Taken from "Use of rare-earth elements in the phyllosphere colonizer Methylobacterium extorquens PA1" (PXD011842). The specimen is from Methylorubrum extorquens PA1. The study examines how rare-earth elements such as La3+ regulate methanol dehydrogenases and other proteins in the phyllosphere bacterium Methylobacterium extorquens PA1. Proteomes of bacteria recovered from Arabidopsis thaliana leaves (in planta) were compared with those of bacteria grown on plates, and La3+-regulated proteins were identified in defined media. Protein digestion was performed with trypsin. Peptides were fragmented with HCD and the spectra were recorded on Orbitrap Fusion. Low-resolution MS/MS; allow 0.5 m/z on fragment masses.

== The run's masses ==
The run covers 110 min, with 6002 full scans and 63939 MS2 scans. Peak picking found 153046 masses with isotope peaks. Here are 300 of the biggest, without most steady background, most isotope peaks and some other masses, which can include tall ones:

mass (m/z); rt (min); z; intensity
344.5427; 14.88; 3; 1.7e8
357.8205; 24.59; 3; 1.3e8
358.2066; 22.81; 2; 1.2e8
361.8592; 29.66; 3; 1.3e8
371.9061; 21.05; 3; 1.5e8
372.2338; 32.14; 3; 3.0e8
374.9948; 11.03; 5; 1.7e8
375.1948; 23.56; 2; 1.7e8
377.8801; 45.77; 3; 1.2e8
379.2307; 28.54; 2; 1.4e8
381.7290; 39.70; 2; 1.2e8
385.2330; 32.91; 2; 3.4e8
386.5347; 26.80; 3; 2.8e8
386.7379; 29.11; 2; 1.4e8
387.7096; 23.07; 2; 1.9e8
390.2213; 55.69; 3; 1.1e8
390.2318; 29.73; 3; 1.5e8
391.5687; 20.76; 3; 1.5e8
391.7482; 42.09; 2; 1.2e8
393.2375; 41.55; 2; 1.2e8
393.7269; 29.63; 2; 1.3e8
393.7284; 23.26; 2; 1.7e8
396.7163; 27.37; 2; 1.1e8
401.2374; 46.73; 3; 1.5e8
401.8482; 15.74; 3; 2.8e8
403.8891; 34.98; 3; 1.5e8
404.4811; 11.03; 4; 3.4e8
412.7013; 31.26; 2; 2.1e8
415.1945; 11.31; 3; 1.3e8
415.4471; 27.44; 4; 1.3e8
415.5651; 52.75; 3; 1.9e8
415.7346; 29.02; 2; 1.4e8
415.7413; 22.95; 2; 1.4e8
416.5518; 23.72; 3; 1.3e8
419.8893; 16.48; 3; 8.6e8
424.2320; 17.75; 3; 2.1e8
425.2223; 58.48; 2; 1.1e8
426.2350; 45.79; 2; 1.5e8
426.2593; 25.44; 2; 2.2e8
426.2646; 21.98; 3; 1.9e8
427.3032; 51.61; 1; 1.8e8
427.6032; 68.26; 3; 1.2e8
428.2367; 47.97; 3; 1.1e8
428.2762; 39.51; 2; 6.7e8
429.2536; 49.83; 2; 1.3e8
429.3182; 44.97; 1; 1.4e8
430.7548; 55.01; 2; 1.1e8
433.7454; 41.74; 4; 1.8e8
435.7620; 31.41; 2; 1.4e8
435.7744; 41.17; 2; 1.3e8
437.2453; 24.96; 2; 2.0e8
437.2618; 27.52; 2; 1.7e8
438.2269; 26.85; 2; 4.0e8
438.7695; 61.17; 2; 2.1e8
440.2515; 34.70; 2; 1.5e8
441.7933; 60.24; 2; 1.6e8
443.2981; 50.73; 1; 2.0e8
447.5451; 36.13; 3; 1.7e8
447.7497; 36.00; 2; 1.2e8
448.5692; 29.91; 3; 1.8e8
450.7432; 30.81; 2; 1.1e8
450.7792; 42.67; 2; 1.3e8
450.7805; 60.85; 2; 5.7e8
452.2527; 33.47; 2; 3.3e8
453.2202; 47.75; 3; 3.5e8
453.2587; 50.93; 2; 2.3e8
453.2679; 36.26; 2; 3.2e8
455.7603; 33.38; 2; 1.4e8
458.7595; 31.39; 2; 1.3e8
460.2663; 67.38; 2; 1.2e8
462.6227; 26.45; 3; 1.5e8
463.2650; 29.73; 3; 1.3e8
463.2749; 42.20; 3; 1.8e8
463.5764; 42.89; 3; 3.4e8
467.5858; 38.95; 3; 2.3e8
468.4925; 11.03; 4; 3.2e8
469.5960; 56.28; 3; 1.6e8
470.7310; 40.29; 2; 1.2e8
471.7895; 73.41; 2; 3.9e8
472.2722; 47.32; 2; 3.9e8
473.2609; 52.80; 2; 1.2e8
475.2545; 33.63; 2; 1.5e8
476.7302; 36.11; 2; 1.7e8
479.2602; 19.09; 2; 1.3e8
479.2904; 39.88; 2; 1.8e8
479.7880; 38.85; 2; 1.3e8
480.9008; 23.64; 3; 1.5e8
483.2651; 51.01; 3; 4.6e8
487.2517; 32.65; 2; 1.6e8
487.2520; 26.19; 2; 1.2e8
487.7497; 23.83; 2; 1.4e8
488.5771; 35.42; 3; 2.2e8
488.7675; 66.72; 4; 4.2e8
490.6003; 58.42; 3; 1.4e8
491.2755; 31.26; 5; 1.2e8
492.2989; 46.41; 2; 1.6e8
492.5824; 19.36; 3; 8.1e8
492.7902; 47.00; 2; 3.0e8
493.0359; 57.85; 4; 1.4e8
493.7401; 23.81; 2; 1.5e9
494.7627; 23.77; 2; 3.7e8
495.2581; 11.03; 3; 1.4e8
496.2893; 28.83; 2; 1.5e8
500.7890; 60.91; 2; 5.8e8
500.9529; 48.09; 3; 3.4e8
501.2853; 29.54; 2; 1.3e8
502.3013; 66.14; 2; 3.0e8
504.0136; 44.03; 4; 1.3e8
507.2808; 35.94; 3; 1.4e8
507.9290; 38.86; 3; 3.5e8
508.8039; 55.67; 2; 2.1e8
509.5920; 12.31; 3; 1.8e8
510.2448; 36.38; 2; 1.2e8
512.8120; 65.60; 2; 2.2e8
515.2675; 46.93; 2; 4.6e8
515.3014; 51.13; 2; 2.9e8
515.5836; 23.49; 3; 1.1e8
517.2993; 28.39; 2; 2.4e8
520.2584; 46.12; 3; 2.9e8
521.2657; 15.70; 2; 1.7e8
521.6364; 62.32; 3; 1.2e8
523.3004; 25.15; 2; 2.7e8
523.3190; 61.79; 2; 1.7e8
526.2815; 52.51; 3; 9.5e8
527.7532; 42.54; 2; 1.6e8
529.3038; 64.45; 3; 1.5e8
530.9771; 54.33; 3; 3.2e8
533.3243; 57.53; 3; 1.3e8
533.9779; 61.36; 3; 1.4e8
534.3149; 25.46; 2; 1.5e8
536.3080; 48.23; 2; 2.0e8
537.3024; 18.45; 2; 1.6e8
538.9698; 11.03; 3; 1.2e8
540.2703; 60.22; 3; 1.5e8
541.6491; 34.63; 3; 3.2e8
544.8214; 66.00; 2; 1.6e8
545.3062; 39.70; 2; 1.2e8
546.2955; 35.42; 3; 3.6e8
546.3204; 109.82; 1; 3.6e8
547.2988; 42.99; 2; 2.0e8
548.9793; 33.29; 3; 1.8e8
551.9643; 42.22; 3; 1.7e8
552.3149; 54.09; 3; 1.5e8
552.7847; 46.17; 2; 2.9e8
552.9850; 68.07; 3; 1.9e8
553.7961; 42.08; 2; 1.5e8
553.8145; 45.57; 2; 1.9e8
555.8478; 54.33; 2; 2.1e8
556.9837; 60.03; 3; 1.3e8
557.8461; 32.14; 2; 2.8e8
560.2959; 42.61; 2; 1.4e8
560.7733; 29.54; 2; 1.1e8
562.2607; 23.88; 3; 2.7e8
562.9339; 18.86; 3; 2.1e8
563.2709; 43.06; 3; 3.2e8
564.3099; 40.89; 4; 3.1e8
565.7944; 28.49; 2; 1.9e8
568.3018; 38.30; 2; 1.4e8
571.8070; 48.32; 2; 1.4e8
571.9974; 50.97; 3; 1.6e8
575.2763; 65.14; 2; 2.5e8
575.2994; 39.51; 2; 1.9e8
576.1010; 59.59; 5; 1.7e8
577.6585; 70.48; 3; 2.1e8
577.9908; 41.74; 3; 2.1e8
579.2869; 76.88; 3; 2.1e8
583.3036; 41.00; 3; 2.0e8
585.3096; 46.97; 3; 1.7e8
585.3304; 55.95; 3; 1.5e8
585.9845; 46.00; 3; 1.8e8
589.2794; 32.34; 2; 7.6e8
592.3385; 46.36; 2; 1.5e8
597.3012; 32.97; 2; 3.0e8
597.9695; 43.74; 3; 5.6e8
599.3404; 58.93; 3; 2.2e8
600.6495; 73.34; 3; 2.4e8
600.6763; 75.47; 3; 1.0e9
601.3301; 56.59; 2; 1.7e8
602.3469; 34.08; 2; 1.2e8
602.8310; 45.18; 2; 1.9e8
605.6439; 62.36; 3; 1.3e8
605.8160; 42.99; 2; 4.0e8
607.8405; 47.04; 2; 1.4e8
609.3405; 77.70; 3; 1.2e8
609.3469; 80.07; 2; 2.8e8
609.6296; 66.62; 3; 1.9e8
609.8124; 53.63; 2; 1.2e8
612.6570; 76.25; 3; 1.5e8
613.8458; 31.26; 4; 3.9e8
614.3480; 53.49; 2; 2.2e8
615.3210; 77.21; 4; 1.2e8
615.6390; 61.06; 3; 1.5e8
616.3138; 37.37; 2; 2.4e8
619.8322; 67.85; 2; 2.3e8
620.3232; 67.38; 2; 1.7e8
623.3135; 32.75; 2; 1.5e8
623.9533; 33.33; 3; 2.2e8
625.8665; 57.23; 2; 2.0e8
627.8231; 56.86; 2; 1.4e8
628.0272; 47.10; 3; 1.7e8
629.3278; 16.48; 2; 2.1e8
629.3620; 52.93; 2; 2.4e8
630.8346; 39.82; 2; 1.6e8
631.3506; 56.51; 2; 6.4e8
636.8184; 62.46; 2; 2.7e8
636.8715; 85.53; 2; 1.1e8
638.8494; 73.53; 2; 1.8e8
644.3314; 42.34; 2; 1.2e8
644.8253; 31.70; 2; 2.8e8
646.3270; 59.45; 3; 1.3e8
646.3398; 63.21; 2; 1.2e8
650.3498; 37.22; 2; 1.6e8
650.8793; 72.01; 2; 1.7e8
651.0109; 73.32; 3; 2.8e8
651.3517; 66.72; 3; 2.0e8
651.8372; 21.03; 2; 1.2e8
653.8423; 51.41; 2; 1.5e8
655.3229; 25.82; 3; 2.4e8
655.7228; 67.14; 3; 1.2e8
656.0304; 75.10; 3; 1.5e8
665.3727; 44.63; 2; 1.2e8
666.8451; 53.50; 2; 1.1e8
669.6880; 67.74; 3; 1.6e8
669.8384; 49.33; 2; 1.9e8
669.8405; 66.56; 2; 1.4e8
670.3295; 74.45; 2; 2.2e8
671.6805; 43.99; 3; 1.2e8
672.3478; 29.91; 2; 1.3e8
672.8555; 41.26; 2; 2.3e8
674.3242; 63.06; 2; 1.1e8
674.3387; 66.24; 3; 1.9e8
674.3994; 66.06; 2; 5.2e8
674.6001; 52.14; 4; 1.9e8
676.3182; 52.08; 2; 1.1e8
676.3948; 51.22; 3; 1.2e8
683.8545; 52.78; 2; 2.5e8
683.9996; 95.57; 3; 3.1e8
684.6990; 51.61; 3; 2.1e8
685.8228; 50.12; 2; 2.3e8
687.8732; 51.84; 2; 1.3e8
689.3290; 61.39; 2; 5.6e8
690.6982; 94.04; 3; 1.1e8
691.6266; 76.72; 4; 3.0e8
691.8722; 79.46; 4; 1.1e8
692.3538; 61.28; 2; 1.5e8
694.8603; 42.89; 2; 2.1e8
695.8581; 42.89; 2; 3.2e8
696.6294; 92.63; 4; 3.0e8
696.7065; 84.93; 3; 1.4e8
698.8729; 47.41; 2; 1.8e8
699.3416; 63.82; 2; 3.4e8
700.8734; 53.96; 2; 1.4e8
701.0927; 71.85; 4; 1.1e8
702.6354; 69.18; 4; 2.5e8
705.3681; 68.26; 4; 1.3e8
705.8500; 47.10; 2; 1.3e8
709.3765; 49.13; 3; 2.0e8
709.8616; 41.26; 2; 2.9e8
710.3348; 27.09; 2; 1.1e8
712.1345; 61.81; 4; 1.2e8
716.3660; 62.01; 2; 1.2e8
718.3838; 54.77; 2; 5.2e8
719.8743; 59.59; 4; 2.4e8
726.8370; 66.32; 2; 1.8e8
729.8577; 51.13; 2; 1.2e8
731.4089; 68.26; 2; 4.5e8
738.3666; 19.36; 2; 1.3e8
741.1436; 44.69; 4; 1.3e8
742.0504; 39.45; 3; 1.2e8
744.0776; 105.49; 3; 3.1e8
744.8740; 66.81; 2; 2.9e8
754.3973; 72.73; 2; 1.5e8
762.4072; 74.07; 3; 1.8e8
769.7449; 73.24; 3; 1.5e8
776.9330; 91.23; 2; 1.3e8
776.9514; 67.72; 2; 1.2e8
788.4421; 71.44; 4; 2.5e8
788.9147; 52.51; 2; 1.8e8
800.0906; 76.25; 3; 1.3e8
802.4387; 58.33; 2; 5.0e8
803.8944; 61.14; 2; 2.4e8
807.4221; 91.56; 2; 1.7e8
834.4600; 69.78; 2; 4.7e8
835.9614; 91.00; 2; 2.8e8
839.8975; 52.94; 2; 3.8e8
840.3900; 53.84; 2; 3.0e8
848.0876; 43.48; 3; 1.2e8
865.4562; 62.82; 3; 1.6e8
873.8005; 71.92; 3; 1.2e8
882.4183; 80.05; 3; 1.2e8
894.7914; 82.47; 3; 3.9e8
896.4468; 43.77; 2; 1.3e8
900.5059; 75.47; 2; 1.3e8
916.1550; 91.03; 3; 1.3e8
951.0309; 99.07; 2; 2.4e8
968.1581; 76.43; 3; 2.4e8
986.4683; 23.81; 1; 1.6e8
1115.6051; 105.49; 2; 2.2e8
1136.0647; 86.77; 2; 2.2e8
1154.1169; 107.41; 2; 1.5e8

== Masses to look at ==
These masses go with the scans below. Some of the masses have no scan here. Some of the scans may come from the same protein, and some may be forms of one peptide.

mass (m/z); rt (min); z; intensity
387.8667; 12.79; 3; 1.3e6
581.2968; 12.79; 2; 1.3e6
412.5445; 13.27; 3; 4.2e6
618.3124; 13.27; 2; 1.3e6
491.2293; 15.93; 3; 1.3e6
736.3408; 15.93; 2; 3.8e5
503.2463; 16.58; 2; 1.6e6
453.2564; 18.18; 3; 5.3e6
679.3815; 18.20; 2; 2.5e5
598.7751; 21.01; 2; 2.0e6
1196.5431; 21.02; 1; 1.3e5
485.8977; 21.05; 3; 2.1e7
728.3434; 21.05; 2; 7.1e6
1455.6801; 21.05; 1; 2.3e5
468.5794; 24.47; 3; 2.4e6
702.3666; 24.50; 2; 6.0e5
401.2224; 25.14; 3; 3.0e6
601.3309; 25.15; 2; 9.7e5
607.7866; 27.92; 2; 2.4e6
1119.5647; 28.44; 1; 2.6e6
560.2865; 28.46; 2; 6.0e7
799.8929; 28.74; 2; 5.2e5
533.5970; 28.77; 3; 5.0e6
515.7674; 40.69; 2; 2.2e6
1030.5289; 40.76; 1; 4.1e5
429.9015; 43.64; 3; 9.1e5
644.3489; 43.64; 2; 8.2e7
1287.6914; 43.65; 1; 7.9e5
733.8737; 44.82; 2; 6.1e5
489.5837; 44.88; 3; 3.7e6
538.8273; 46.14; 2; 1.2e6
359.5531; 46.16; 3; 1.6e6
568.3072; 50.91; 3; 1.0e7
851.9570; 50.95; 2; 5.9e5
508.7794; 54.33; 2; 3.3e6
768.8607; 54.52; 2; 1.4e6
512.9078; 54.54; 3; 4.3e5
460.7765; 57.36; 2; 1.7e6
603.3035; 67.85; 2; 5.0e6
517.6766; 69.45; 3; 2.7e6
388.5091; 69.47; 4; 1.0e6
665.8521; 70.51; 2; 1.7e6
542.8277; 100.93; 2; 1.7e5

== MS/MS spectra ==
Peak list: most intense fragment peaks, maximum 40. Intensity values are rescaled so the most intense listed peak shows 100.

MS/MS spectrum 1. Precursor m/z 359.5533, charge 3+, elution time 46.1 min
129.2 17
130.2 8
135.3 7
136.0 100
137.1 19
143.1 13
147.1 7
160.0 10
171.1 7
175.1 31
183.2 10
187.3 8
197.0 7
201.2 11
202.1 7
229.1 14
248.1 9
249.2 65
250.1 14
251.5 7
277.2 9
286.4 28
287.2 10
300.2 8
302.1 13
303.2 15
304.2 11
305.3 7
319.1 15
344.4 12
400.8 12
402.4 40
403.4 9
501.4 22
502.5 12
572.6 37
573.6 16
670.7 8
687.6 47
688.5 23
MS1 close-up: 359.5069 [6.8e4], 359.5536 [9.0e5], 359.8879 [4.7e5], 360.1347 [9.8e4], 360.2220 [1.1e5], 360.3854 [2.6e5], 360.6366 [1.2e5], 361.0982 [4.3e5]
What each peak is:
175.1 → y1
303.2 → y2
402.4 → y3
501.4 → y4
251.5 → y4^2
572.6 → y5
687.6 → y6
344.4 → y6^2
400.8 → y7^2
277.2 → b2
249.2 → a2
136.0 → Y immonium
403.4 → y3 isotope
573.6 → y5 isotope
688.5 → y6 isotope
Peptide: LYLDAVVKR [high, 99%]

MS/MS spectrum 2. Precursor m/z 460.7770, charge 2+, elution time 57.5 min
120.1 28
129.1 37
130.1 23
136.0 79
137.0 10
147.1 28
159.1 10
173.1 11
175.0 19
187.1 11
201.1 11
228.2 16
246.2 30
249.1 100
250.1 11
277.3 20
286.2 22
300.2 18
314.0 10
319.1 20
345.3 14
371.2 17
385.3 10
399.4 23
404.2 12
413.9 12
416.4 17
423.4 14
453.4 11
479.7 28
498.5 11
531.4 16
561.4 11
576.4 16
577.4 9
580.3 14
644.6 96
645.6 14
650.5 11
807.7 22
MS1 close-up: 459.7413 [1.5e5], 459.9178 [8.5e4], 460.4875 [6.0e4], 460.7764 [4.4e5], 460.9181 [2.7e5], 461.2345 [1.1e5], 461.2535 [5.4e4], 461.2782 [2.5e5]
Relative to scan 1, the neutral mass is about 156.10 Da lighter. Recurring here: that scan's b2. Moved by the same mass: scan 1's y2 to 147.1 (y1 here), y3 to 246.2 (y2 here), y4 to 345.3 (y3 here), y5 to 416.4 (y4 here), y6 to 531.4 (y5 here).
What each peak is:
147.1 → y1
246.2 → y2
345.3 → y3
416.4 → y4
531.4 → y5
644.6 → y6
807.7 → y7
277.3 → b2
576.4 → b5
129.1 → y1-H2O
228.2 → y2-H2O
399.4 → y4-NH3
249.1 → a2
136.0 → Y immonium
645.6 → y6 isotope
Peptide: LYLDAVVK [high, 99%]

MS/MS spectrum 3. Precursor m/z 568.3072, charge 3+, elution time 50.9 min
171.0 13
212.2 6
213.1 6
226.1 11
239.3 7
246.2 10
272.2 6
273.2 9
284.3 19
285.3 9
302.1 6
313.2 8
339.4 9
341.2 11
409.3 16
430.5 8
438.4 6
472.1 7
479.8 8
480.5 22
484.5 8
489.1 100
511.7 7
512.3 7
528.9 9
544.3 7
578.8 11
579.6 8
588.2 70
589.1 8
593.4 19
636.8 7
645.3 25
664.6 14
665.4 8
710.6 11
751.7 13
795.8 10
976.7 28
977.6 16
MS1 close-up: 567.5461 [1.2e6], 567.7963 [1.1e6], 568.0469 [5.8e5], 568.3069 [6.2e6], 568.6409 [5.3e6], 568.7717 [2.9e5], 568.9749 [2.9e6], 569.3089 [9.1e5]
What each peak is:
272.2 → y2
409.3 → y3
480.5 → y4
593.4 → y5
664.6 → y6
751.7 → y7
976.7 → y9
489.1 → y9^2
588.2 → y11^2
430.5 → y12^3
710.6 → y13^2
795.8 → y15^2
171.0 → b2
284.3 → b3
479.8 → y9-H2O^2
578.8 → y11-H2O^2
512.3 → b5-NH3
977.6 → y9 isotope
Peptide: IGLMNPTPQSALAHPR [high, 99%]

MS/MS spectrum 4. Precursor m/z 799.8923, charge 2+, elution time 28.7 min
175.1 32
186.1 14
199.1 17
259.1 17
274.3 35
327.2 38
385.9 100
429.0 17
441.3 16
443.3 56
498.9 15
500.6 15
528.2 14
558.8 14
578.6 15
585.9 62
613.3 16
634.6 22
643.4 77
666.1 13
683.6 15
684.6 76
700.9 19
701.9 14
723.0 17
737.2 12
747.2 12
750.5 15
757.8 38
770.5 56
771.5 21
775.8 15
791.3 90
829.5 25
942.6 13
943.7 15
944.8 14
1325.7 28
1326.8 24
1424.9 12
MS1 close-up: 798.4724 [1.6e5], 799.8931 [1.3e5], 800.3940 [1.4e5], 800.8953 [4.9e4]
What each peak is:
175.1 → y1
274.3 → y2
770.5 → y7
385.9 → y7^2
443.3 → y8^2
585.9 → y11^2
643.4 → y12^2
700.9 → y13^2
750.5 → y14^2
199.1 → b2
429.0 → b4
528.2 → b5
829.5 → b8
943.7 → b10
1325.7 → b13
1424.9 → b14
634.6 → y12-H2O^2
500.6 → a5 or y9^2
791.3 → p-H2O^2
771.5 → y7 isotope
1326.8 → b13 isotope
Peptide: VVDDVADDGGPREVR [high, 99%]

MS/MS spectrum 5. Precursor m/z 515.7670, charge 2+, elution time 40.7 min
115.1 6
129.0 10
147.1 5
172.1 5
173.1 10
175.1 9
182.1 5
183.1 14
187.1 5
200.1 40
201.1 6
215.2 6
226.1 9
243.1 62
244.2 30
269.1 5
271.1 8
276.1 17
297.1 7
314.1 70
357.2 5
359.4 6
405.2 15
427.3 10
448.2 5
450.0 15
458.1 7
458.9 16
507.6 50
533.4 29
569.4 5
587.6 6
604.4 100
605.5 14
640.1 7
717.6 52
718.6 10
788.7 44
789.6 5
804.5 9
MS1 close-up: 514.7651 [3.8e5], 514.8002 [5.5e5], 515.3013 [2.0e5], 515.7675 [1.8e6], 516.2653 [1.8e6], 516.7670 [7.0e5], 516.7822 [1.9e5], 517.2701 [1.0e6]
What each peak is:
175.1 → y1
276.1 → y2
405.2 → y3
533.4 → y4
604.4 → y5
717.6 → y6
359.4 → y6^2
788.7 → y7
458.9 → y8^2
115.1 → b1
243.1 → b2
314.1 → b3
427.3 → b4
450.0 → y8-H2O^2
226.1 → b2-NH3
297.1 → b3-NH3
215.2 → a2
605.5 → y5 isotope
718.6 → y6 isotope
789.6 → y7 isotope
Peptide: (carb)-AQAIAQETR [fairly high, 85%]

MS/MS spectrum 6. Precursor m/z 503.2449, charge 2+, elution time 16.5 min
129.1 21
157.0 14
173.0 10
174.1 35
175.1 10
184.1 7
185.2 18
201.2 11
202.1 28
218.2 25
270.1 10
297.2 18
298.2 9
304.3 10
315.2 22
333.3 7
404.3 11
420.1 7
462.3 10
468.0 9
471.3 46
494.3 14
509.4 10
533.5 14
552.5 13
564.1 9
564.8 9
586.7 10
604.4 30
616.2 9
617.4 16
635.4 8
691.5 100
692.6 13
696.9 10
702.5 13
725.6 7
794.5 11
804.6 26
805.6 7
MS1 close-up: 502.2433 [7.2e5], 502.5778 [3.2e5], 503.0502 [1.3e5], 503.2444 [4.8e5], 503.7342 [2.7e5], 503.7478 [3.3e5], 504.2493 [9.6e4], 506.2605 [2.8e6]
What each peak is:
218.2 → y2
333.3 → y3
404.3 → y4
533.5 → y5
604.4 → y6
691.5 → y7
804.6 → y8
202.1 → b2
315.2 → b3
201.2 → y2-NH3
184.1 → b2-H2O
185.2 → b2-NH3
297.2 → b3-H2O
174.1 → a2
494.3 → p-H2O^2
692.6 → y7 isotope
805.6 → y8 isotope
Peptide: NSLSAEADAK [high, 99%]

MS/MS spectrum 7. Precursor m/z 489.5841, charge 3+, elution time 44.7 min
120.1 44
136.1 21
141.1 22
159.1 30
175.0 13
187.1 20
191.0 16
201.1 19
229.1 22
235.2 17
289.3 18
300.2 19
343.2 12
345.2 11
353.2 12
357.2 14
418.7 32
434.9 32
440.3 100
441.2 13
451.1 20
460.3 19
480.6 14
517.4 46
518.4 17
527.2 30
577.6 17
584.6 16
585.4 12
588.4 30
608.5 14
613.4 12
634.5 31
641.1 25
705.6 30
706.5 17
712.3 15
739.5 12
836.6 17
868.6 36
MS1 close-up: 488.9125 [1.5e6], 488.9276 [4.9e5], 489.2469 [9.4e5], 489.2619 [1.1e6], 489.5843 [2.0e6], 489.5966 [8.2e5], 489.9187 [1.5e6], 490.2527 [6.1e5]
What each peak is:
175.0 → y1
343.2 → y3
440.3 → y4
577.6 → y5
289.3 → y5^2
634.5 → y6
705.6 → y7
353.2 → y7^2
868.6 → y8
434.9 → y8^2
527.2 → y10^2
584.6 → y11^2
641.1 → y12^2
187.1 → b2
300.2 → b3
159.1 → a2
136.1 → Y immonium
441.2 → y4 isotope
706.5 → y7 isotope
Peptide: ADIDALYAGHPPAR [high, 99%]

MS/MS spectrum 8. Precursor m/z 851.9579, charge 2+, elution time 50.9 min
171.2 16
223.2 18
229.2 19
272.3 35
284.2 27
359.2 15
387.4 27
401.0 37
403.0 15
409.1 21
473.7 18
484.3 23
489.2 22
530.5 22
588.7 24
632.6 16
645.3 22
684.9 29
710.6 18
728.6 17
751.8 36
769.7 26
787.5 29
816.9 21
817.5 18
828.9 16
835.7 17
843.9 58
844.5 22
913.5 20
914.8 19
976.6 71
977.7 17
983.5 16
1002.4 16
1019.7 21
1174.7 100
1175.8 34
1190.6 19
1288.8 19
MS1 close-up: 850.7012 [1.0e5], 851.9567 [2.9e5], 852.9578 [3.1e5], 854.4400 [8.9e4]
Same neutral mass as scan 3, in a different charge state and at about the same time. Recurring here: that scan's b2, b3, y2, y9 and y9^2.
What each peak is:
272.3 → y2
976.6 → y9
489.2 → y9^2
1174.7 → y11
1288.8 → y12
171.2 → b2
284.2 → b3
530.5 → y10-H2O^2
387.4 → a4
710.6 → y13^2 or b7-NH3
843.9 → p-NH3^2
977.7 → y9 isotope
1175.8 → y11 isotope
Peptide: IGLMNPTPQSALAHPR [high, 99%]

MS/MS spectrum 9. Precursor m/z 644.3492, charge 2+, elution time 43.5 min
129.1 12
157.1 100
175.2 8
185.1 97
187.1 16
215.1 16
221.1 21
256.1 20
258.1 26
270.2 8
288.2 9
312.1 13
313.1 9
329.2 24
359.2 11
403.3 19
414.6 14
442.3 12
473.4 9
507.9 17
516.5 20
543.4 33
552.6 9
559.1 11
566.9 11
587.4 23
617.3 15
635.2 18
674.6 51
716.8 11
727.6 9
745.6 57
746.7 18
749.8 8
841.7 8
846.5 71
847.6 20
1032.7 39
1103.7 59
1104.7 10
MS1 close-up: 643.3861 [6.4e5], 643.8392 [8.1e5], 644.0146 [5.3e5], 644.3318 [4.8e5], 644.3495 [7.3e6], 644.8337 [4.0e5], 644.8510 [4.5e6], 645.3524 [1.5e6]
What each peak is:
175.2 → y1
403.3 → y3
516.5 → y4
587.4 → y5
674.6 → y6
745.6 → y7
846.5 → y8
1032.7 → y10
1103.7 → y11
552.6 → y11^2
185.1 → b2
256.1 → b3
442.3 → b5
543.4 → b6
727.6 → y7-H2O
157.1 → a2 or y1-H2O
635.2 → p-H2O^2
746.7 → y7 isotope
847.6 → y8 isotope
1104.7 → y11 isotope
Peptide: AIAGETASAIVER [high, 99%]

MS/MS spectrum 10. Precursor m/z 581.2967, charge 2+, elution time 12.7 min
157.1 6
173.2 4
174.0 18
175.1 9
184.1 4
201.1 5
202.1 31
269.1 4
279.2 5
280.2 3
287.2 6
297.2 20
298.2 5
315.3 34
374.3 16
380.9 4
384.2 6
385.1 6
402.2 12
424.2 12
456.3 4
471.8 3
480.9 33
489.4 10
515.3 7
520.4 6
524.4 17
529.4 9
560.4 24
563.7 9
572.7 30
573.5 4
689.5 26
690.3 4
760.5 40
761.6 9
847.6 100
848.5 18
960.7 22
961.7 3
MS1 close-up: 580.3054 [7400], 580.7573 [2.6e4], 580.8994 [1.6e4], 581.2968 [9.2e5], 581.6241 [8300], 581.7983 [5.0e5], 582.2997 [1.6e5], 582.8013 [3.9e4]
Against scan 6, this peptide measures about 156.10 Da heavier. The peaks in common include scan 6's b2 and b3. Shifted by that mass: that scan's y3 to 489.4 (y4 here), y4 to 560.4 (y5 here), y5 to 689.5 (y6 here), y6 to 760.5 (y7 here), y7 to 847.6 (y8 here).
What each peak is:
489.4 → y4
560.4 → y5
689.5 → y6
760.5 → y7
380.9 → y7^2
847.6 → y8
424.2 → y8^2
960.7 → y9
480.9 → y9^2
524.4 → y10^2
202.1 → b2
315.3 → b3
402.2 → b4
157.1 → y1-H2O
471.8 → y9-H2O^2
184.1 → b2-H2O
297.2 → b3-H2O
384.2 → b4-H2O
385.1 → b4-NH3
456.3 → b5-NH3
174.0 → a2
287.2 → a3
374.3 → y3 or a4
572.7 → p-H2O^2
690.3 → y6 isotope
761.6 → y7 isotope
848.5 → y8 isotope
961.7 → y9 isotope
Peptide: NSLSAEADAKR [high, 99%]

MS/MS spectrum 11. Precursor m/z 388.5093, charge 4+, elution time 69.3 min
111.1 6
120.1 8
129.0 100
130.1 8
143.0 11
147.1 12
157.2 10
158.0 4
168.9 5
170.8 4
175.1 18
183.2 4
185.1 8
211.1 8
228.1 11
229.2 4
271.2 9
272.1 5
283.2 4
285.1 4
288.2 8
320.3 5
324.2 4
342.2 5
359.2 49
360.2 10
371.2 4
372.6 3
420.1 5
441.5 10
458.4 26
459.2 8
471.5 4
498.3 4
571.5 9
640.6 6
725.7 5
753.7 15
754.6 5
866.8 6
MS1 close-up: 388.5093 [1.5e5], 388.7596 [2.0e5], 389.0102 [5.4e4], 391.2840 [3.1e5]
What each peak is:
175.1 → y1
288.2 → y2
359.2 → y3
458.4 → y4
571.5 → y5
228.1 → b2
157.2 → y1-H2O
271.2 → y2-NH3
342.2 → y3-NH3
211.1 → b2-NH3
120.1 → F immonium
360.2 → y3 isotope
459.2 → y4 isotope
Peptide: VKPGKFPLLLVALR [high, 99%]

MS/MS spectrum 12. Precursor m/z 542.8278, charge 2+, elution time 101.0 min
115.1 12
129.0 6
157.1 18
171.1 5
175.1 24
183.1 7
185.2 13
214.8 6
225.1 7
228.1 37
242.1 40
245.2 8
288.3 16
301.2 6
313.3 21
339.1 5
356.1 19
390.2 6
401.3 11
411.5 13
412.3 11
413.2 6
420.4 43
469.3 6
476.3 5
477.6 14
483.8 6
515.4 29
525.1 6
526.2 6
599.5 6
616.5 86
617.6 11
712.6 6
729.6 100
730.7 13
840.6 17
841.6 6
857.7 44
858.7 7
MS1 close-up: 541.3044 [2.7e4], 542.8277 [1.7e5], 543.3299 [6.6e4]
What each peak is:
175.1 → y1
288.3 → y2
401.3 → y3
515.4 → y4
616.5 → y5
729.6 → y6
857.7 → y7
115.1 → b1
228.1 → b2
356.1 → b3
469.3 → b4
157.1 → y1-H2O
599.5 → y5-NH3
712.6 → y6-NH3
840.6 → y7-NH3
420.4 → y7-H2O^2
339.1 → b3-NH3
617.6 → y5 isotope
730.7 → y6 isotope
841.6 → y7-NH3 isotope
858.7 → y7 isotope
Peptide: (carb)-ALQLTNILR [fairly high, 85%]

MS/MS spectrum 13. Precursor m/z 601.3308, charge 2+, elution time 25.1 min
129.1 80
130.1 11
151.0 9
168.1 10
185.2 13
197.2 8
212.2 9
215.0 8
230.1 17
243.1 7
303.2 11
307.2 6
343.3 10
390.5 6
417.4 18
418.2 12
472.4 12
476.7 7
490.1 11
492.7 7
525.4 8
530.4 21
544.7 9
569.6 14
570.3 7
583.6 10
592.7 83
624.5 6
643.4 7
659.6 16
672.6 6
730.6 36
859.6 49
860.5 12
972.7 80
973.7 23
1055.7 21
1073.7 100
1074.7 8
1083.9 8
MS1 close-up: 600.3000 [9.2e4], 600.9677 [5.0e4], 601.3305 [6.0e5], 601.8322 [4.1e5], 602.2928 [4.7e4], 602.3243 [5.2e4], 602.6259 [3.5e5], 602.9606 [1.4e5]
What each peak is:
303.2 → y2
417.4 → y3
530.4 → y4
659.6 → y5
730.6 → y6
859.6 → y7
972.7 → y8
1073.7 → y9
230.1 → b2
343.3 → b3
472.4 → b4
672.6 → b6
1055.7 → y9-H2O
212.2 → b2-H2O
525.4 → b5-H2O
592.7 → p-H2O^2
860.5 → y7 isotope
973.7 → y8 isotope
1074.7 → y9 isotope
Peptide: KTLEAELNQR [high, 99%]

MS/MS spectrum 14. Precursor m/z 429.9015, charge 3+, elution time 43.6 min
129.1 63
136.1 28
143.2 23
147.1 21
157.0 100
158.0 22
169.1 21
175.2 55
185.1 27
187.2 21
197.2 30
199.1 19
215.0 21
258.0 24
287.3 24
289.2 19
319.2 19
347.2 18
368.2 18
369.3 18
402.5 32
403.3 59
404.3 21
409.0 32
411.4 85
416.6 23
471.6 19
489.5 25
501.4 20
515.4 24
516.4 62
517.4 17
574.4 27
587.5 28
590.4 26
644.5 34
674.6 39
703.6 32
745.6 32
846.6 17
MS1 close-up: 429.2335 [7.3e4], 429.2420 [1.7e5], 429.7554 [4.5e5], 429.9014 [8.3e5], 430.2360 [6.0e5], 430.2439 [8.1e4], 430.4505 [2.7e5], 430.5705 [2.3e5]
Same neutral mass as scan 9, at another charge and at about the same time. The peaks in common include scan 9's b2, y1, y3, y4, y5, y6, y7 and y8.
What each peak is:
175.2 → y1
403.3 → y3
516.4 → y4
587.5 → y5
674.6 → y6
745.6 → y7
846.6 → y8
185.1 → b2
287.3 → y2-NH3
157.0 → a2 or y1-H2O
404.3 → y3 isotope
517.4 → y4 isotope
Peptide: AIAGETASAIVER [high, 99%]

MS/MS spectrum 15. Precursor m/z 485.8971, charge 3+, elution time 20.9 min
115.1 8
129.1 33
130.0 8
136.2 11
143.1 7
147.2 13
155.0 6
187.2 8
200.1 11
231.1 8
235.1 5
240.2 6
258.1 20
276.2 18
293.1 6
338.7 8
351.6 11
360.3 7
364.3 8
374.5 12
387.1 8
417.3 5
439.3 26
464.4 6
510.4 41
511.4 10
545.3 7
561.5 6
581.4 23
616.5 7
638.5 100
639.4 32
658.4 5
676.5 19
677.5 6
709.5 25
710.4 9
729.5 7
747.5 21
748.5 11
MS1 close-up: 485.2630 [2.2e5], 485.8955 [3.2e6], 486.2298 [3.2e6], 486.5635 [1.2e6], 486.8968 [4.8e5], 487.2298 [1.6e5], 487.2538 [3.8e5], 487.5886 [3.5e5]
What each peak is:
147.2 → y1
276.2 → y2
439.3 → y3
510.4 → y4
581.4 → y5
638.5 → y6
709.5 → y7
561.5 → b5
676.5 → b6
338.7 → b6^2
747.5 → b7
374.5 → b7^2
129.1 → y1-H2O
658.4 → b6-H2O
136.2 → Y immonium
511.4 → y4 isotope
639.4 → y6 isotope
677.5 → b6 isotope
710.4 → y7 isotope
748.5 → b7 isotope
Peptide: MKTEADAAGAAYEK [high, 99%]

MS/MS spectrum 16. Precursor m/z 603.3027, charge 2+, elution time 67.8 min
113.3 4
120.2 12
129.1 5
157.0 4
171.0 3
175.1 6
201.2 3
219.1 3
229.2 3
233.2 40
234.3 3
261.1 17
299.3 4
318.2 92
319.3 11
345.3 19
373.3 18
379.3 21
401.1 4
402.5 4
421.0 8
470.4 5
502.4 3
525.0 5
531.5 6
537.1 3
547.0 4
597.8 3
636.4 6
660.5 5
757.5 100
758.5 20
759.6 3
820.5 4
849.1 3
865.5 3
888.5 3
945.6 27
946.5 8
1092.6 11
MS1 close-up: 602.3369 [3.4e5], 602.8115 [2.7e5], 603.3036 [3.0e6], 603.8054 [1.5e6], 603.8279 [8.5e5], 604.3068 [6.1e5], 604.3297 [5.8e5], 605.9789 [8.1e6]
What each peak is:
175.1 → y1
345.3 → y3
531.5 → y5
660.5 → y6
757.5 → y7
379.3 → y7^2
888.5 → y8
945.6 → y9
1092.6 → y10
547.0 → y10^2
261.1 → b2
318.2 → b3
233.2 → a2
120.2 → F immonium
758.5 → y7 isotope
946.5 → y9 isotope
Peptide: IFGMPEADGIR [high, 99%]

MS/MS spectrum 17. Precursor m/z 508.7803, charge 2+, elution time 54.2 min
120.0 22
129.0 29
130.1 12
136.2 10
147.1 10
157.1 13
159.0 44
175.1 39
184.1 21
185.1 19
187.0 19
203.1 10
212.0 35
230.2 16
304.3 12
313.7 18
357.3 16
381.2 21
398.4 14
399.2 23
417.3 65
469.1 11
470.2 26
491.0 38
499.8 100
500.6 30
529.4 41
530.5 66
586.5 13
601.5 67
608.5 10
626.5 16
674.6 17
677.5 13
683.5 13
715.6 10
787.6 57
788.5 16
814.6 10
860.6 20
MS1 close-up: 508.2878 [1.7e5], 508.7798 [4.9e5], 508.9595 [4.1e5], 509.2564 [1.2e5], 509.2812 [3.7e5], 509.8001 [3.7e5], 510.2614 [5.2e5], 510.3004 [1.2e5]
What each peak is:
175.1 → y1
304.3 → y2
417.3 → y3
530.5 → y4
601.5 → y5
787.6 → y6
230.2 → b2
157.1 → y1-H2O
212.0 → b2-H2O
398.4 → b3-H2O
399.2 → b3-NH3
470.2 → b4-NH3
499.8 → p-H2O^2
159.0 → W immonium
788.5 → y6 isotope
Peptide: QTWAIIER [high, 99%]

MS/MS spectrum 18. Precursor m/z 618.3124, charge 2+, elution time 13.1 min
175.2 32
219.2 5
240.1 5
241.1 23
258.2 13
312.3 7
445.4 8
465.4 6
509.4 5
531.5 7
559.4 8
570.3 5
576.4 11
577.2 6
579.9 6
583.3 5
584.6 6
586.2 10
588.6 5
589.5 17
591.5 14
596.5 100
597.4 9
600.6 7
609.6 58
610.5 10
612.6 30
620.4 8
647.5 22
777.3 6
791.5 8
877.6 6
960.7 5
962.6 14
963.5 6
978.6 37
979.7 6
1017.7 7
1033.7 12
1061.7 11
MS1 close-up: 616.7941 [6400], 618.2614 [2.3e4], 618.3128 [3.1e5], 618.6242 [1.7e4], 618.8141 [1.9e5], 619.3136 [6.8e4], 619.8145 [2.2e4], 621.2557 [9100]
What each peak is:
175.2 → y1
445.4 → y4
576.4 → y5
647.5 → y6
877.6 → y8
978.6 → y9
258.2 → b2
589.5 → b5
791.5 → b7
962.6 → b9
1061.7 → b10
531.5 → b10^2
559.4 → y5-NH3
960.7 → y9-H2O
241.1 → b2-NH3
1033.7 → a10
609.6 → p-H2O^2
963.5 → b9 isotope
979.7 → y9 isotope
Peptide: TRTTEAMGNVR [high, 99%]

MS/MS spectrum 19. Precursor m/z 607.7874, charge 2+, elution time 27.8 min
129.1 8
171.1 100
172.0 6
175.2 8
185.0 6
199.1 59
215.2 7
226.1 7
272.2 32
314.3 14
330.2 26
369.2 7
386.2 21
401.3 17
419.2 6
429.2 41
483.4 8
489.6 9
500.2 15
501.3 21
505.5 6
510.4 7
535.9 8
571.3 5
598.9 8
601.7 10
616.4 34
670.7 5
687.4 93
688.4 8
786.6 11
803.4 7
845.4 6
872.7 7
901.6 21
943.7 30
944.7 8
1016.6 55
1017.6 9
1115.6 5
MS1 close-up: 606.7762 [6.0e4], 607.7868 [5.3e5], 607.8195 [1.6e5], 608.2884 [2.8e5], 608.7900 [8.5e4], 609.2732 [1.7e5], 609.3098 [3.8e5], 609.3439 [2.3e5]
Against scan 4, this peptide measures about 384.21 Da lighter. Recurring here: scan 4's b2, b4, b10 and y1. Moved by the same mass: that scan's y7 to 386.2 (y4 here).
What each peak is:
175.2 → y1
272.2 → y2
386.2 → y4
501.3 → y5
616.4 → y6
687.4 → y7
786.6 → y8
901.6 → y9
1016.6 → y10
1115.6 → y11
199.1 → b2
314.3 → b3
429.2 → b4
943.7 → b10
369.2 → y4-NH3
483.4 → y5-H2O
510.4 → b5-H2O
171.1 → a2
401.3 → a4
571.3 → a6
598.9 → p-H2O^2
688.4 → y7 isotope
944.7 → b10 isotope
1017.6 → y10 isotope
Peptide: VVDDVADDGGPR [high, 99%]

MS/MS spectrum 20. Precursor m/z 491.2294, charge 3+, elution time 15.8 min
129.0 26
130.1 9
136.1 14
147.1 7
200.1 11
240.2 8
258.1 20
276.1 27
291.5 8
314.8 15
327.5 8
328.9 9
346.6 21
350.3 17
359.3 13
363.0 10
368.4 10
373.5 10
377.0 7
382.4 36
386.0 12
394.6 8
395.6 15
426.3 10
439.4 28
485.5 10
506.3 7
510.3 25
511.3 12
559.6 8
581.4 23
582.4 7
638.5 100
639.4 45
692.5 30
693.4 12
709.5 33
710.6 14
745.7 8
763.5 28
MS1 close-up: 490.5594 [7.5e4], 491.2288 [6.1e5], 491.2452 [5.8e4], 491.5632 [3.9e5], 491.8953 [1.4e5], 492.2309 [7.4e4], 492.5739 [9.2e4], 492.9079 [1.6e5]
Relative to scan 15, the neutral mass is about 16.00 Da heavier. The peaks in common include scan 15's y1, y3, y4, y5, y6 and y7. Shifted by that mass, divided by the ion's charge: that scan's b7^2 to 382.4.
What each peak is:
147.1 → y1
439.4 → y3
510.3 → y4
581.4 → y5
291.5 → y5^2
638.5 → y6
709.5 → y7
506.3 → b4
382.4 → b7^2
359.3 → b3-H2O
373.5 → b7-H2O^2
276.1 → y2 or b2
692.5 → b6 or y7-NH3
763.5 → b7 or y8-NH3
485.5 → p-H2O^3
136.1 → Y immonium
582.4 → y5 isotope
639.4 → y6 isotope
710.6 → y7 isotope
Peptide: M(ox)KTEADAAGAAYEK [high, 99%]

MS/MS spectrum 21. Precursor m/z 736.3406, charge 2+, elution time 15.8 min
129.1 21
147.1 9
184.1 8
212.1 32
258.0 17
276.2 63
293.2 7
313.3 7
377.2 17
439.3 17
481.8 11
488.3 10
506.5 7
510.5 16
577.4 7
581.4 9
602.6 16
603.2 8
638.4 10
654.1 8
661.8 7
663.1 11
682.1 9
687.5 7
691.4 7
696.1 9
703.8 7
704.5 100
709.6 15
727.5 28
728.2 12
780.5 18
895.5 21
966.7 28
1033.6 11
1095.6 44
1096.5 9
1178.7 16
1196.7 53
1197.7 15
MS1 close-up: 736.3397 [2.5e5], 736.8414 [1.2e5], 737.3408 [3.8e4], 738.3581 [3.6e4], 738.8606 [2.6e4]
Same neutral mass as scan 20, in a different charge state and at about the same time. Shared peaks include that scan's b4, y1, y3, y4, y5, y6 and y7.
What each peak is:
147.1 → y1
439.3 → y3
510.5 → y4
581.4 → y5
638.4 → y6
709.6 → y7
780.5 → y8
895.5 → y9
966.7 → y10
1095.6 → y11
1196.7 → y12
663.1 → y13^2
377.2 → b3
506.5 → b4
577.4 → b5
481.8 → b10^2
1033.6 → b11
691.4 → y7-H2O
654.1 → y13-H2O^2
488.3 → b4-H2O
276.2 → y2 or b2
1178.7 → b12-H2O or y12-H2O
727.5 → p-H2O^2
1096.5 → y11 isotope
1197.7 → y12 isotope
Peptide: M(ox)KTEADAAGAAYEK [high, 99%]

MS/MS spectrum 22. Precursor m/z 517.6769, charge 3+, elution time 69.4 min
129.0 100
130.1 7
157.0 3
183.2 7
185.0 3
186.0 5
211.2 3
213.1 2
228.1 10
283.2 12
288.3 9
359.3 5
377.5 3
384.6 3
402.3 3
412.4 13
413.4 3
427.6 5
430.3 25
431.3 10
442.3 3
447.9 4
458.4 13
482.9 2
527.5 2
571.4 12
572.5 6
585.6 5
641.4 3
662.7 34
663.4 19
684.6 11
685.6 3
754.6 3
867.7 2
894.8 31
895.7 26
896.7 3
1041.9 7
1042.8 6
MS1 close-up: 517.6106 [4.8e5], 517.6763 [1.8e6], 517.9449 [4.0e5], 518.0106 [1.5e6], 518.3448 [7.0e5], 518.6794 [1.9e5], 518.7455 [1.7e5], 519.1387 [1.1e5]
The same neutral mass as scan 11, at another charge and at about the same time. The peaks in common include that scan's b2, y2, y3, y4 and y5.
What each peak is:
288.3 → y2
359.3 → y3
458.4 → y4
571.4 → y5
684.6 → y6
894.8 → y8
447.9 → y8^2
1041.9 → y9
585.6 → y10^2
662.7 → y12^2
228.1 → b2
754.6 → b7
867.7 → b8
211.2 → b2-NH3
572.5 → y5 isotope
685.6 → y6 isotope
1042.8 → y9 isotope
Peptide: VKPGKFPLLLVALR [high, 99%]

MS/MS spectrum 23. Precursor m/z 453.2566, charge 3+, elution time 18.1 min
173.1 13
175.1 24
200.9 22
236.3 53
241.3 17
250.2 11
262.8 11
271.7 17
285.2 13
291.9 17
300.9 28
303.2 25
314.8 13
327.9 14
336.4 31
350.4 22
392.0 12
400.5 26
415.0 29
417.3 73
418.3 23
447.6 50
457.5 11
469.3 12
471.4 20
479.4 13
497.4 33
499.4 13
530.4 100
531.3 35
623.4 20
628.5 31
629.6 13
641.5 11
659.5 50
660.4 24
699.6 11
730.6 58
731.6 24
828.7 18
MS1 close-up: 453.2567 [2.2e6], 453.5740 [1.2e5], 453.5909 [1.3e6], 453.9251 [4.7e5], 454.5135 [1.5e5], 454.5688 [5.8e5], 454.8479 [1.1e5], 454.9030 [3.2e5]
Against scan 13, this peptide measures about 156.10 Da heavier. The peaks in common include scan 13's y2, y3, y4, y5 and y6. Moved by the same mass: scan 13's b3 to 499.4 (b4 here), b4 to 628.5 (b5 here), b6 to 828.7 (b7 here).
What each peak is:
175.1 → y1
303.2 → y2
417.3 → y3
530.4 → y4
659.5 → y5
730.6 → y6
499.4 → b4
250.2 → b4^2
628.5 → b5
699.6 → b6
350.4 → b6^2
828.7 → b7
415.0 → b7^2
285.2 → b2 or y2-H2O
314.8 → b5^2 or b8^3
471.4 → b8^2 or a4
447.6 → p-H2O^3
418.3 → y3 isotope
531.3 → y4 isotope
629.6 → b5 isotope
660.4 → y5 isotope
731.6 → y6 isotope
Peptide: RKTLEAELNQR [high, 99%]

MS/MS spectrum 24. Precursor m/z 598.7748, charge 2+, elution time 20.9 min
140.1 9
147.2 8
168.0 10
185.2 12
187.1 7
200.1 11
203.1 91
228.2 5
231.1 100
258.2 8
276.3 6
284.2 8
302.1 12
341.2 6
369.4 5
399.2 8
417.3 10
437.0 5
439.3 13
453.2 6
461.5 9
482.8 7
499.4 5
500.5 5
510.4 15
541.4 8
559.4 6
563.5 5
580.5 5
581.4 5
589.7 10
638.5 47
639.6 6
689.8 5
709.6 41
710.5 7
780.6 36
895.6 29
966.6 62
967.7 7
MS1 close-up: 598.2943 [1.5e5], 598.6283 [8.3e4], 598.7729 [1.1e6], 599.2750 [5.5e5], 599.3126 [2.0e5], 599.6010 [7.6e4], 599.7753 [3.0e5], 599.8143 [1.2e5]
Compared with scan 15, the neutral mass is about 259.13 Da lighter. Shared peaks include scan 15's y1, y2, y3, y4, y5, y6 and y7. Moved by the same mass: scan 15's b5 to 302.1 (b3 here), b6 to 417.3 (b4 here).
What each peak is:
147.2 → y1
276.3 → y2
439.3 → y3
510.4 → y4
581.4 → y5
638.5 → y6
709.6 → y7
780.6 → y8
895.6 → y9
966.6 → y10
231.1 → b2
302.1 → b3
417.3 → b4
559.4 → b6
258.2 → y2-H2O
563.5 → y5-H2O
284.2 → b3-H2O
399.2 → b4-H2O
541.4 → b6-H2O
203.1 → a2
589.7 → p-H2O^2
639.6 → y6 isotope
710.5 → y7 isotope
967.7 → y10 isotope
Peptide: TEADAAGAAYEK [high, 99%]

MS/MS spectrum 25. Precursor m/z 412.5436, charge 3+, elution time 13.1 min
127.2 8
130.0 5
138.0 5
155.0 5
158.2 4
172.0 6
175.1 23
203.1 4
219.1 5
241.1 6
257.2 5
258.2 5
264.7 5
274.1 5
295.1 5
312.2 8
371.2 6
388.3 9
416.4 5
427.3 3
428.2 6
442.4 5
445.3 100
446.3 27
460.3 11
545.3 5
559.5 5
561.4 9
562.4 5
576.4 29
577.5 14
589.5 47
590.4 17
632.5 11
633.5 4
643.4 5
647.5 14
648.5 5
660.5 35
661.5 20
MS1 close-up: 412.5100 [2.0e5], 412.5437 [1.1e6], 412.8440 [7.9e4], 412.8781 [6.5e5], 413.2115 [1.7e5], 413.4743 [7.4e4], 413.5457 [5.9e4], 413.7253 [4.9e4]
Same neutral mass as scan 18, in a different charge state and at about the same time. Recurring here: scan 18's b2, b5, y1, y4, y5 and y6.
What each peak is:
175.1 → y1
388.3 → y3
445.3 → y4
576.4 → y5
647.5 → y6
258.2 → b2
460.3 → b4
589.5 → b5
660.5 → b6
158.2 → y1-NH3
257.2 → y2-NH3
442.4 → b4-H2O
446.3 → y4 isotope
577.5 → y5 isotope
590.4 → b5 isotope
648.5 → y6 isotope
661.5 → b6 isotope
Peptide: TRTTEAMGNVR [high, 99%]

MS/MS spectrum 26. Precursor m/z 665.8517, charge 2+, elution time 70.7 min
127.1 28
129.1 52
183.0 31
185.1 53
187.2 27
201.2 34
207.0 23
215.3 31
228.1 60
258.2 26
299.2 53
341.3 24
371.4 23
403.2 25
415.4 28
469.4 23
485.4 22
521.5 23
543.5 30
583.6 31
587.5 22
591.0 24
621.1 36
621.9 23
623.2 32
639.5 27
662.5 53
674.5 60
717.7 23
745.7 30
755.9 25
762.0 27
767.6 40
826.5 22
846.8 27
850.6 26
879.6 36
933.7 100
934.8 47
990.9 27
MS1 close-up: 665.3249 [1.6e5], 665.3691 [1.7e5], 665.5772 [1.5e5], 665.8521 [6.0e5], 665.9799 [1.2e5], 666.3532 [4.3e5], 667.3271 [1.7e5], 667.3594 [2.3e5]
Compared with scan 9, this peptide measures about 43.01 Da heavier. Recurring here: scan 9's y3, y5, y6, y7 and y8. Shifted by that mass: that scan's b2 to 228.1, b3 to 299.2, b5 to 485.4.
What each peak is:
403.2 → y3
587.5 → y5
674.5 → y6
745.7 → y7
846.8 → y8
228.1 → b2
299.2 → b3
485.4 → b5
639.5 → b7-H2O
Peptide: (carb)-AIAGETASAIVER [fairly high, 85%]

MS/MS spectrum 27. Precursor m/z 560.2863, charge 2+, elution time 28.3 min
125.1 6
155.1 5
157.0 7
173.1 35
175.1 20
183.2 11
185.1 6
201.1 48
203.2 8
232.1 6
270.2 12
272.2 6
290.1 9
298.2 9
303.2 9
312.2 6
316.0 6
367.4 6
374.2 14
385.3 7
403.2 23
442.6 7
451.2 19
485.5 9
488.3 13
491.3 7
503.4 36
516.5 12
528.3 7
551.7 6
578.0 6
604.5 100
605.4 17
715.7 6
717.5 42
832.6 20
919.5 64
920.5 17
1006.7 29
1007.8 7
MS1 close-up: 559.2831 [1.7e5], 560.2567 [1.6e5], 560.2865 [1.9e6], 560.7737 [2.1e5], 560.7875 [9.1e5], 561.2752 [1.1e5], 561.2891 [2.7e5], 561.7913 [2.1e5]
What each peak is:
175.1 → y1
303.2 → y2
374.2 → y3
503.4 → y4
604.5 → y5
717.5 → y6
832.6 → y7
919.5 → y8
1006.7 → y9
201.1 → b2
403.2 → b4
516.5 → b5
183.2 → b2-H2O
270.2 → b3-H2O
385.3 → b4-H2O
173.1 → a2
488.3 → a5
605.4 → y5 isotope
920.5 → y8 isotope
1007.8 → y9 isotope
Peptide: LSSDLTEAQR [high, 99%]

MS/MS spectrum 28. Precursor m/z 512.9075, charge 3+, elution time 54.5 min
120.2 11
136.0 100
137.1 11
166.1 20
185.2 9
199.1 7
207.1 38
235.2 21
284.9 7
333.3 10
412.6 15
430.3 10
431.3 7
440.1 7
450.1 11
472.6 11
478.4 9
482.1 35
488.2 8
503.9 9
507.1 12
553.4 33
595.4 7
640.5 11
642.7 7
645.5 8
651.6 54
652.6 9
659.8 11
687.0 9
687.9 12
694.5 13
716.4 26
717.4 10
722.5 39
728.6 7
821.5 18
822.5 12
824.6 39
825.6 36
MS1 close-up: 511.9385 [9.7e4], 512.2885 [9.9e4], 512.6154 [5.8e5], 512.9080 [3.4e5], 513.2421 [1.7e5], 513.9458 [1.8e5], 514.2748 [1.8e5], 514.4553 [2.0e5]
What each peak is:
482.1 → y3
553.4 → y4
716.4 → y5
488.2 → b4
651.6 → b5
722.5 → b6
821.5 → b7
507.1 → p-H2O^3
120.2 → F immonium
136.0 → Y immonium
652.6 → b5 isotope
717.4 → y5 isotope
822.5 → b7 isotope
Peptide: REAMYAVYAFC(cam)R [high, 99%]

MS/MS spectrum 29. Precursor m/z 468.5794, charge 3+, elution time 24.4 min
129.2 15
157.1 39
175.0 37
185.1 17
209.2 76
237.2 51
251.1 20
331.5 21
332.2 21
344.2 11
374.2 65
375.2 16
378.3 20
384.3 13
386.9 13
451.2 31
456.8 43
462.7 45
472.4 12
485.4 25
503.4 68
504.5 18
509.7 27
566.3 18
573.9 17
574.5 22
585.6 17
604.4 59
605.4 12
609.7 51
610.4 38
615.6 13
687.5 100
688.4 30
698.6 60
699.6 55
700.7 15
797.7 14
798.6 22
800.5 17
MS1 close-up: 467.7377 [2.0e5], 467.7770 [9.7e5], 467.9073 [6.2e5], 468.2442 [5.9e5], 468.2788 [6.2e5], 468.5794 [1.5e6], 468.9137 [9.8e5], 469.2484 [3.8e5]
Compared with scan 27, the neutral mass is about 284.16 Da heavier. Shared peaks include that scan's y1, y3, y4 and y5. Moved by the same mass: scan 27's b2 to 485.4 (b5 here), b4 to 687.5 (b7 here), b5 to 800.5 (b8 here).
What each peak is:
175.0 → y1
374.2 → y3
503.4 → y4
604.4 → y5
129.2 → b2
485.4 → b5
687.5 → b7
344.2 → b7^2
800.5 → b8
451.2 → b9^2
615.6 → b12^2
157.1 → y1-H2O
462.7 → p-H2O^3
375.2 → y3 isotope
504.5 → y4 isotope
605.4 → y5 isotope
688.4 → b7 isotope
Peptide: AGRLSSDLTEAQR [high, 99%]

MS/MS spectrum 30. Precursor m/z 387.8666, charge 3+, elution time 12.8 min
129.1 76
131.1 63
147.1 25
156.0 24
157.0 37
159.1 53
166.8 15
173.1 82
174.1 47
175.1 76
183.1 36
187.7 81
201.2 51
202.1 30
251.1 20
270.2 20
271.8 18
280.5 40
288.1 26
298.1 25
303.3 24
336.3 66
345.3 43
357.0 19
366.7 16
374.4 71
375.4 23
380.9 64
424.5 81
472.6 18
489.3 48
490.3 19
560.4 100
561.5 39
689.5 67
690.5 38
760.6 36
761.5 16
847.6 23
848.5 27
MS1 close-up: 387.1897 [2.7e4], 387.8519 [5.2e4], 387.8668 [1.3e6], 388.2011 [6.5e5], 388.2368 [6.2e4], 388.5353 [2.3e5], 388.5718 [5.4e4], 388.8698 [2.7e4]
Same neutral mass as scan 10, at another charge and at about the same time. The peaks in common include scan 10's y4, y5, y6, y7, y7^2, y8 and y8^2.
What each peak is:
175.1 → y1
303.3 → y2
374.4 → y3
489.3 → y4
560.4 → y5
689.5 → y6
345.3 → y6^2
760.6 → y7
380.9 → y7^2
847.6 → y8
424.5 → y8^2
271.8 → y5-H2O^2
298.1 → b3-NH3
187.7 → y5^3 or y3^2
375.4 → y3 isotope
490.3 → y4 isotope
561.5 → y5 isotope
690.5 → y6 isotope
761.5 → y7 isotope
Peptide: NSLSAEADAKR [high, 99%]

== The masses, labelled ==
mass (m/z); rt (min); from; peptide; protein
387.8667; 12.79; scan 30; NSLSAEADAKR; atpF2
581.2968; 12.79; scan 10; NSLSAEADAKR; atpF2
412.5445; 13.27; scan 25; TRTTEAMGNVR; atpF2
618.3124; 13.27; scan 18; TRTTEAMGNVR; atpF2
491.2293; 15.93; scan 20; M(ox)KTEADAAGAAYEK; atpF2
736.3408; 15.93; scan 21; M(ox)KTEADAAGAAYEK; atpF2
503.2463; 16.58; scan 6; NSLSAEADAK; atpF2
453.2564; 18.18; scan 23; RKTLEAELNQR; atpF2
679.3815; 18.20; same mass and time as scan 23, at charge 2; RKTLEAELNQR; atpF2
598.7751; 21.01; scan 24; TEADAAGAAYEK; atpF2
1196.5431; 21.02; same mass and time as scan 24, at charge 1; TEADAAGAAYEK; atpF2
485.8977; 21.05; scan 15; MKTEADAAGAAYEK; atpF2
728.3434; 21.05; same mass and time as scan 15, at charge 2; MKTEADAAGAAYEK; atpF2
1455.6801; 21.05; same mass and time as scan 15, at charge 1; MKTEADAAGAAYEK; atpF2
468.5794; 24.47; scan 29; AGRLSSDLTEAQR; atpF2
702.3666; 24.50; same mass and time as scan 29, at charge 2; AGRLSSDLTEAQR; atpF2
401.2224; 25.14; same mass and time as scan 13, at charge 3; KTLEAELNQR; atpF2
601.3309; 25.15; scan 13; KTLEAELNQR; atpF2
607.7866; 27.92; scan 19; VVDDVADDGGPR; Putative phytoene synthase (A0A2N9ATM4)
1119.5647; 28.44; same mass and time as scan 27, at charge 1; LSSDLTEAQR; atpF2
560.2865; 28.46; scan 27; LSSDLTEAQR; atpF2
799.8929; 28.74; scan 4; VVDDVADDGGPREVR; Putative phytoene synthase (A0A2N9ATM4)
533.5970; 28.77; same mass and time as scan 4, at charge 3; VVDDVADDGGPREVR; Putative phytoene synthase (A0A2N9ATM4)
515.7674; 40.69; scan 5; (carb)-AQAIAQETR; atpF2
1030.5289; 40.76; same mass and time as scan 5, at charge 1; (carb)-AQAIAQETR; atpF2
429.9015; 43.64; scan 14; AIAGETASAIVER; atpF2
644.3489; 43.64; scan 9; AIAGETASAIVER; atpF2
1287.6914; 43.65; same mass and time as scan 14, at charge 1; AIAGETASAIVER; atpF2
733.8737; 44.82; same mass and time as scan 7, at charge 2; ADIDALYAGHPPAR; Putative phytoene synthase (A0A2N9ATM4)
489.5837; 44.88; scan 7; ADIDALYAGHPPAR; Putative phytoene synthase (A0A2N9ATM4)
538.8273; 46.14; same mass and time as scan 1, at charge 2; LYLDAVVKR; Putative phytoene synthase (A0A2N9ATM4)
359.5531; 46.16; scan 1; LYLDAVVKR; Putative phytoene synthase (A0A2N9ATM4)
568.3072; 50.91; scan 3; IGLMNPTPQSALAHPR; Putative phytoene synthase (A0A2N9ATM4)
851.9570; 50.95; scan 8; IGLMNPTPQSALAHPR; Putative phytoene synthase (A0A2N9ATM4)
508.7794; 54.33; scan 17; QTWAIIER; Putative phytoene synthase (A0A2N9ATM4)
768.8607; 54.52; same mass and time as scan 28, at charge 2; REAMYAVYAFC(cam)R; Putative phytoene synthase (A0A2N9ATM4)
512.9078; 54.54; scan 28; REAMYAVYAFC(cam)R; Putative phytoene synthase (A0A2N9ATM4)
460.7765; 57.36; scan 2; LYLDAVVK; Putative phytoene synthase (A0A2N9ATM4)
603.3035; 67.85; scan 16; IFGMPEADGIR; Putative phytoene synthase (A0A2N9ATM4)
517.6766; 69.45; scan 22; VKPGKFPLLLVALR; Putative phytoene synthase (A0A2N9ATM4)
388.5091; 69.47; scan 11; VKPGKFPLLLVALR; Putative phytoene synthase (A0A2N9ATM4)
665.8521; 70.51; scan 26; (carb)-AIAGETASAIVER; atpF2
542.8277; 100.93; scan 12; (carb)-ALQLTNILR; Putative phytoene synthase (A0A2N9ATM4)

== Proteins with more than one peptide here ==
- Scans 1, 2, 3, 4, 7, 8, 11, 12, 16, 17, 19, 22 and 28: 11 peptides of Putative phytoene synthase (TK0001_4083, A0A2N9ATM4, Methylorubrum extorquens). These scans cover residues 37-63, 72-85, 144-154, 162-170, 191-206, 224-231, 249-257 and 266-279 of its 283 residues.
- Scans 5, 6, 9, 10, 13, 14, 15, 18, 20, 21, 23, 24, 25, 26, 27, 29 and 30: 11 peptides of ATP synthase subunit b 2 (atpF2, A9VYW8, Methylorubrum extorquens). These scans cover residues 82-108, 117-146 and 156-179 of its 201 residues.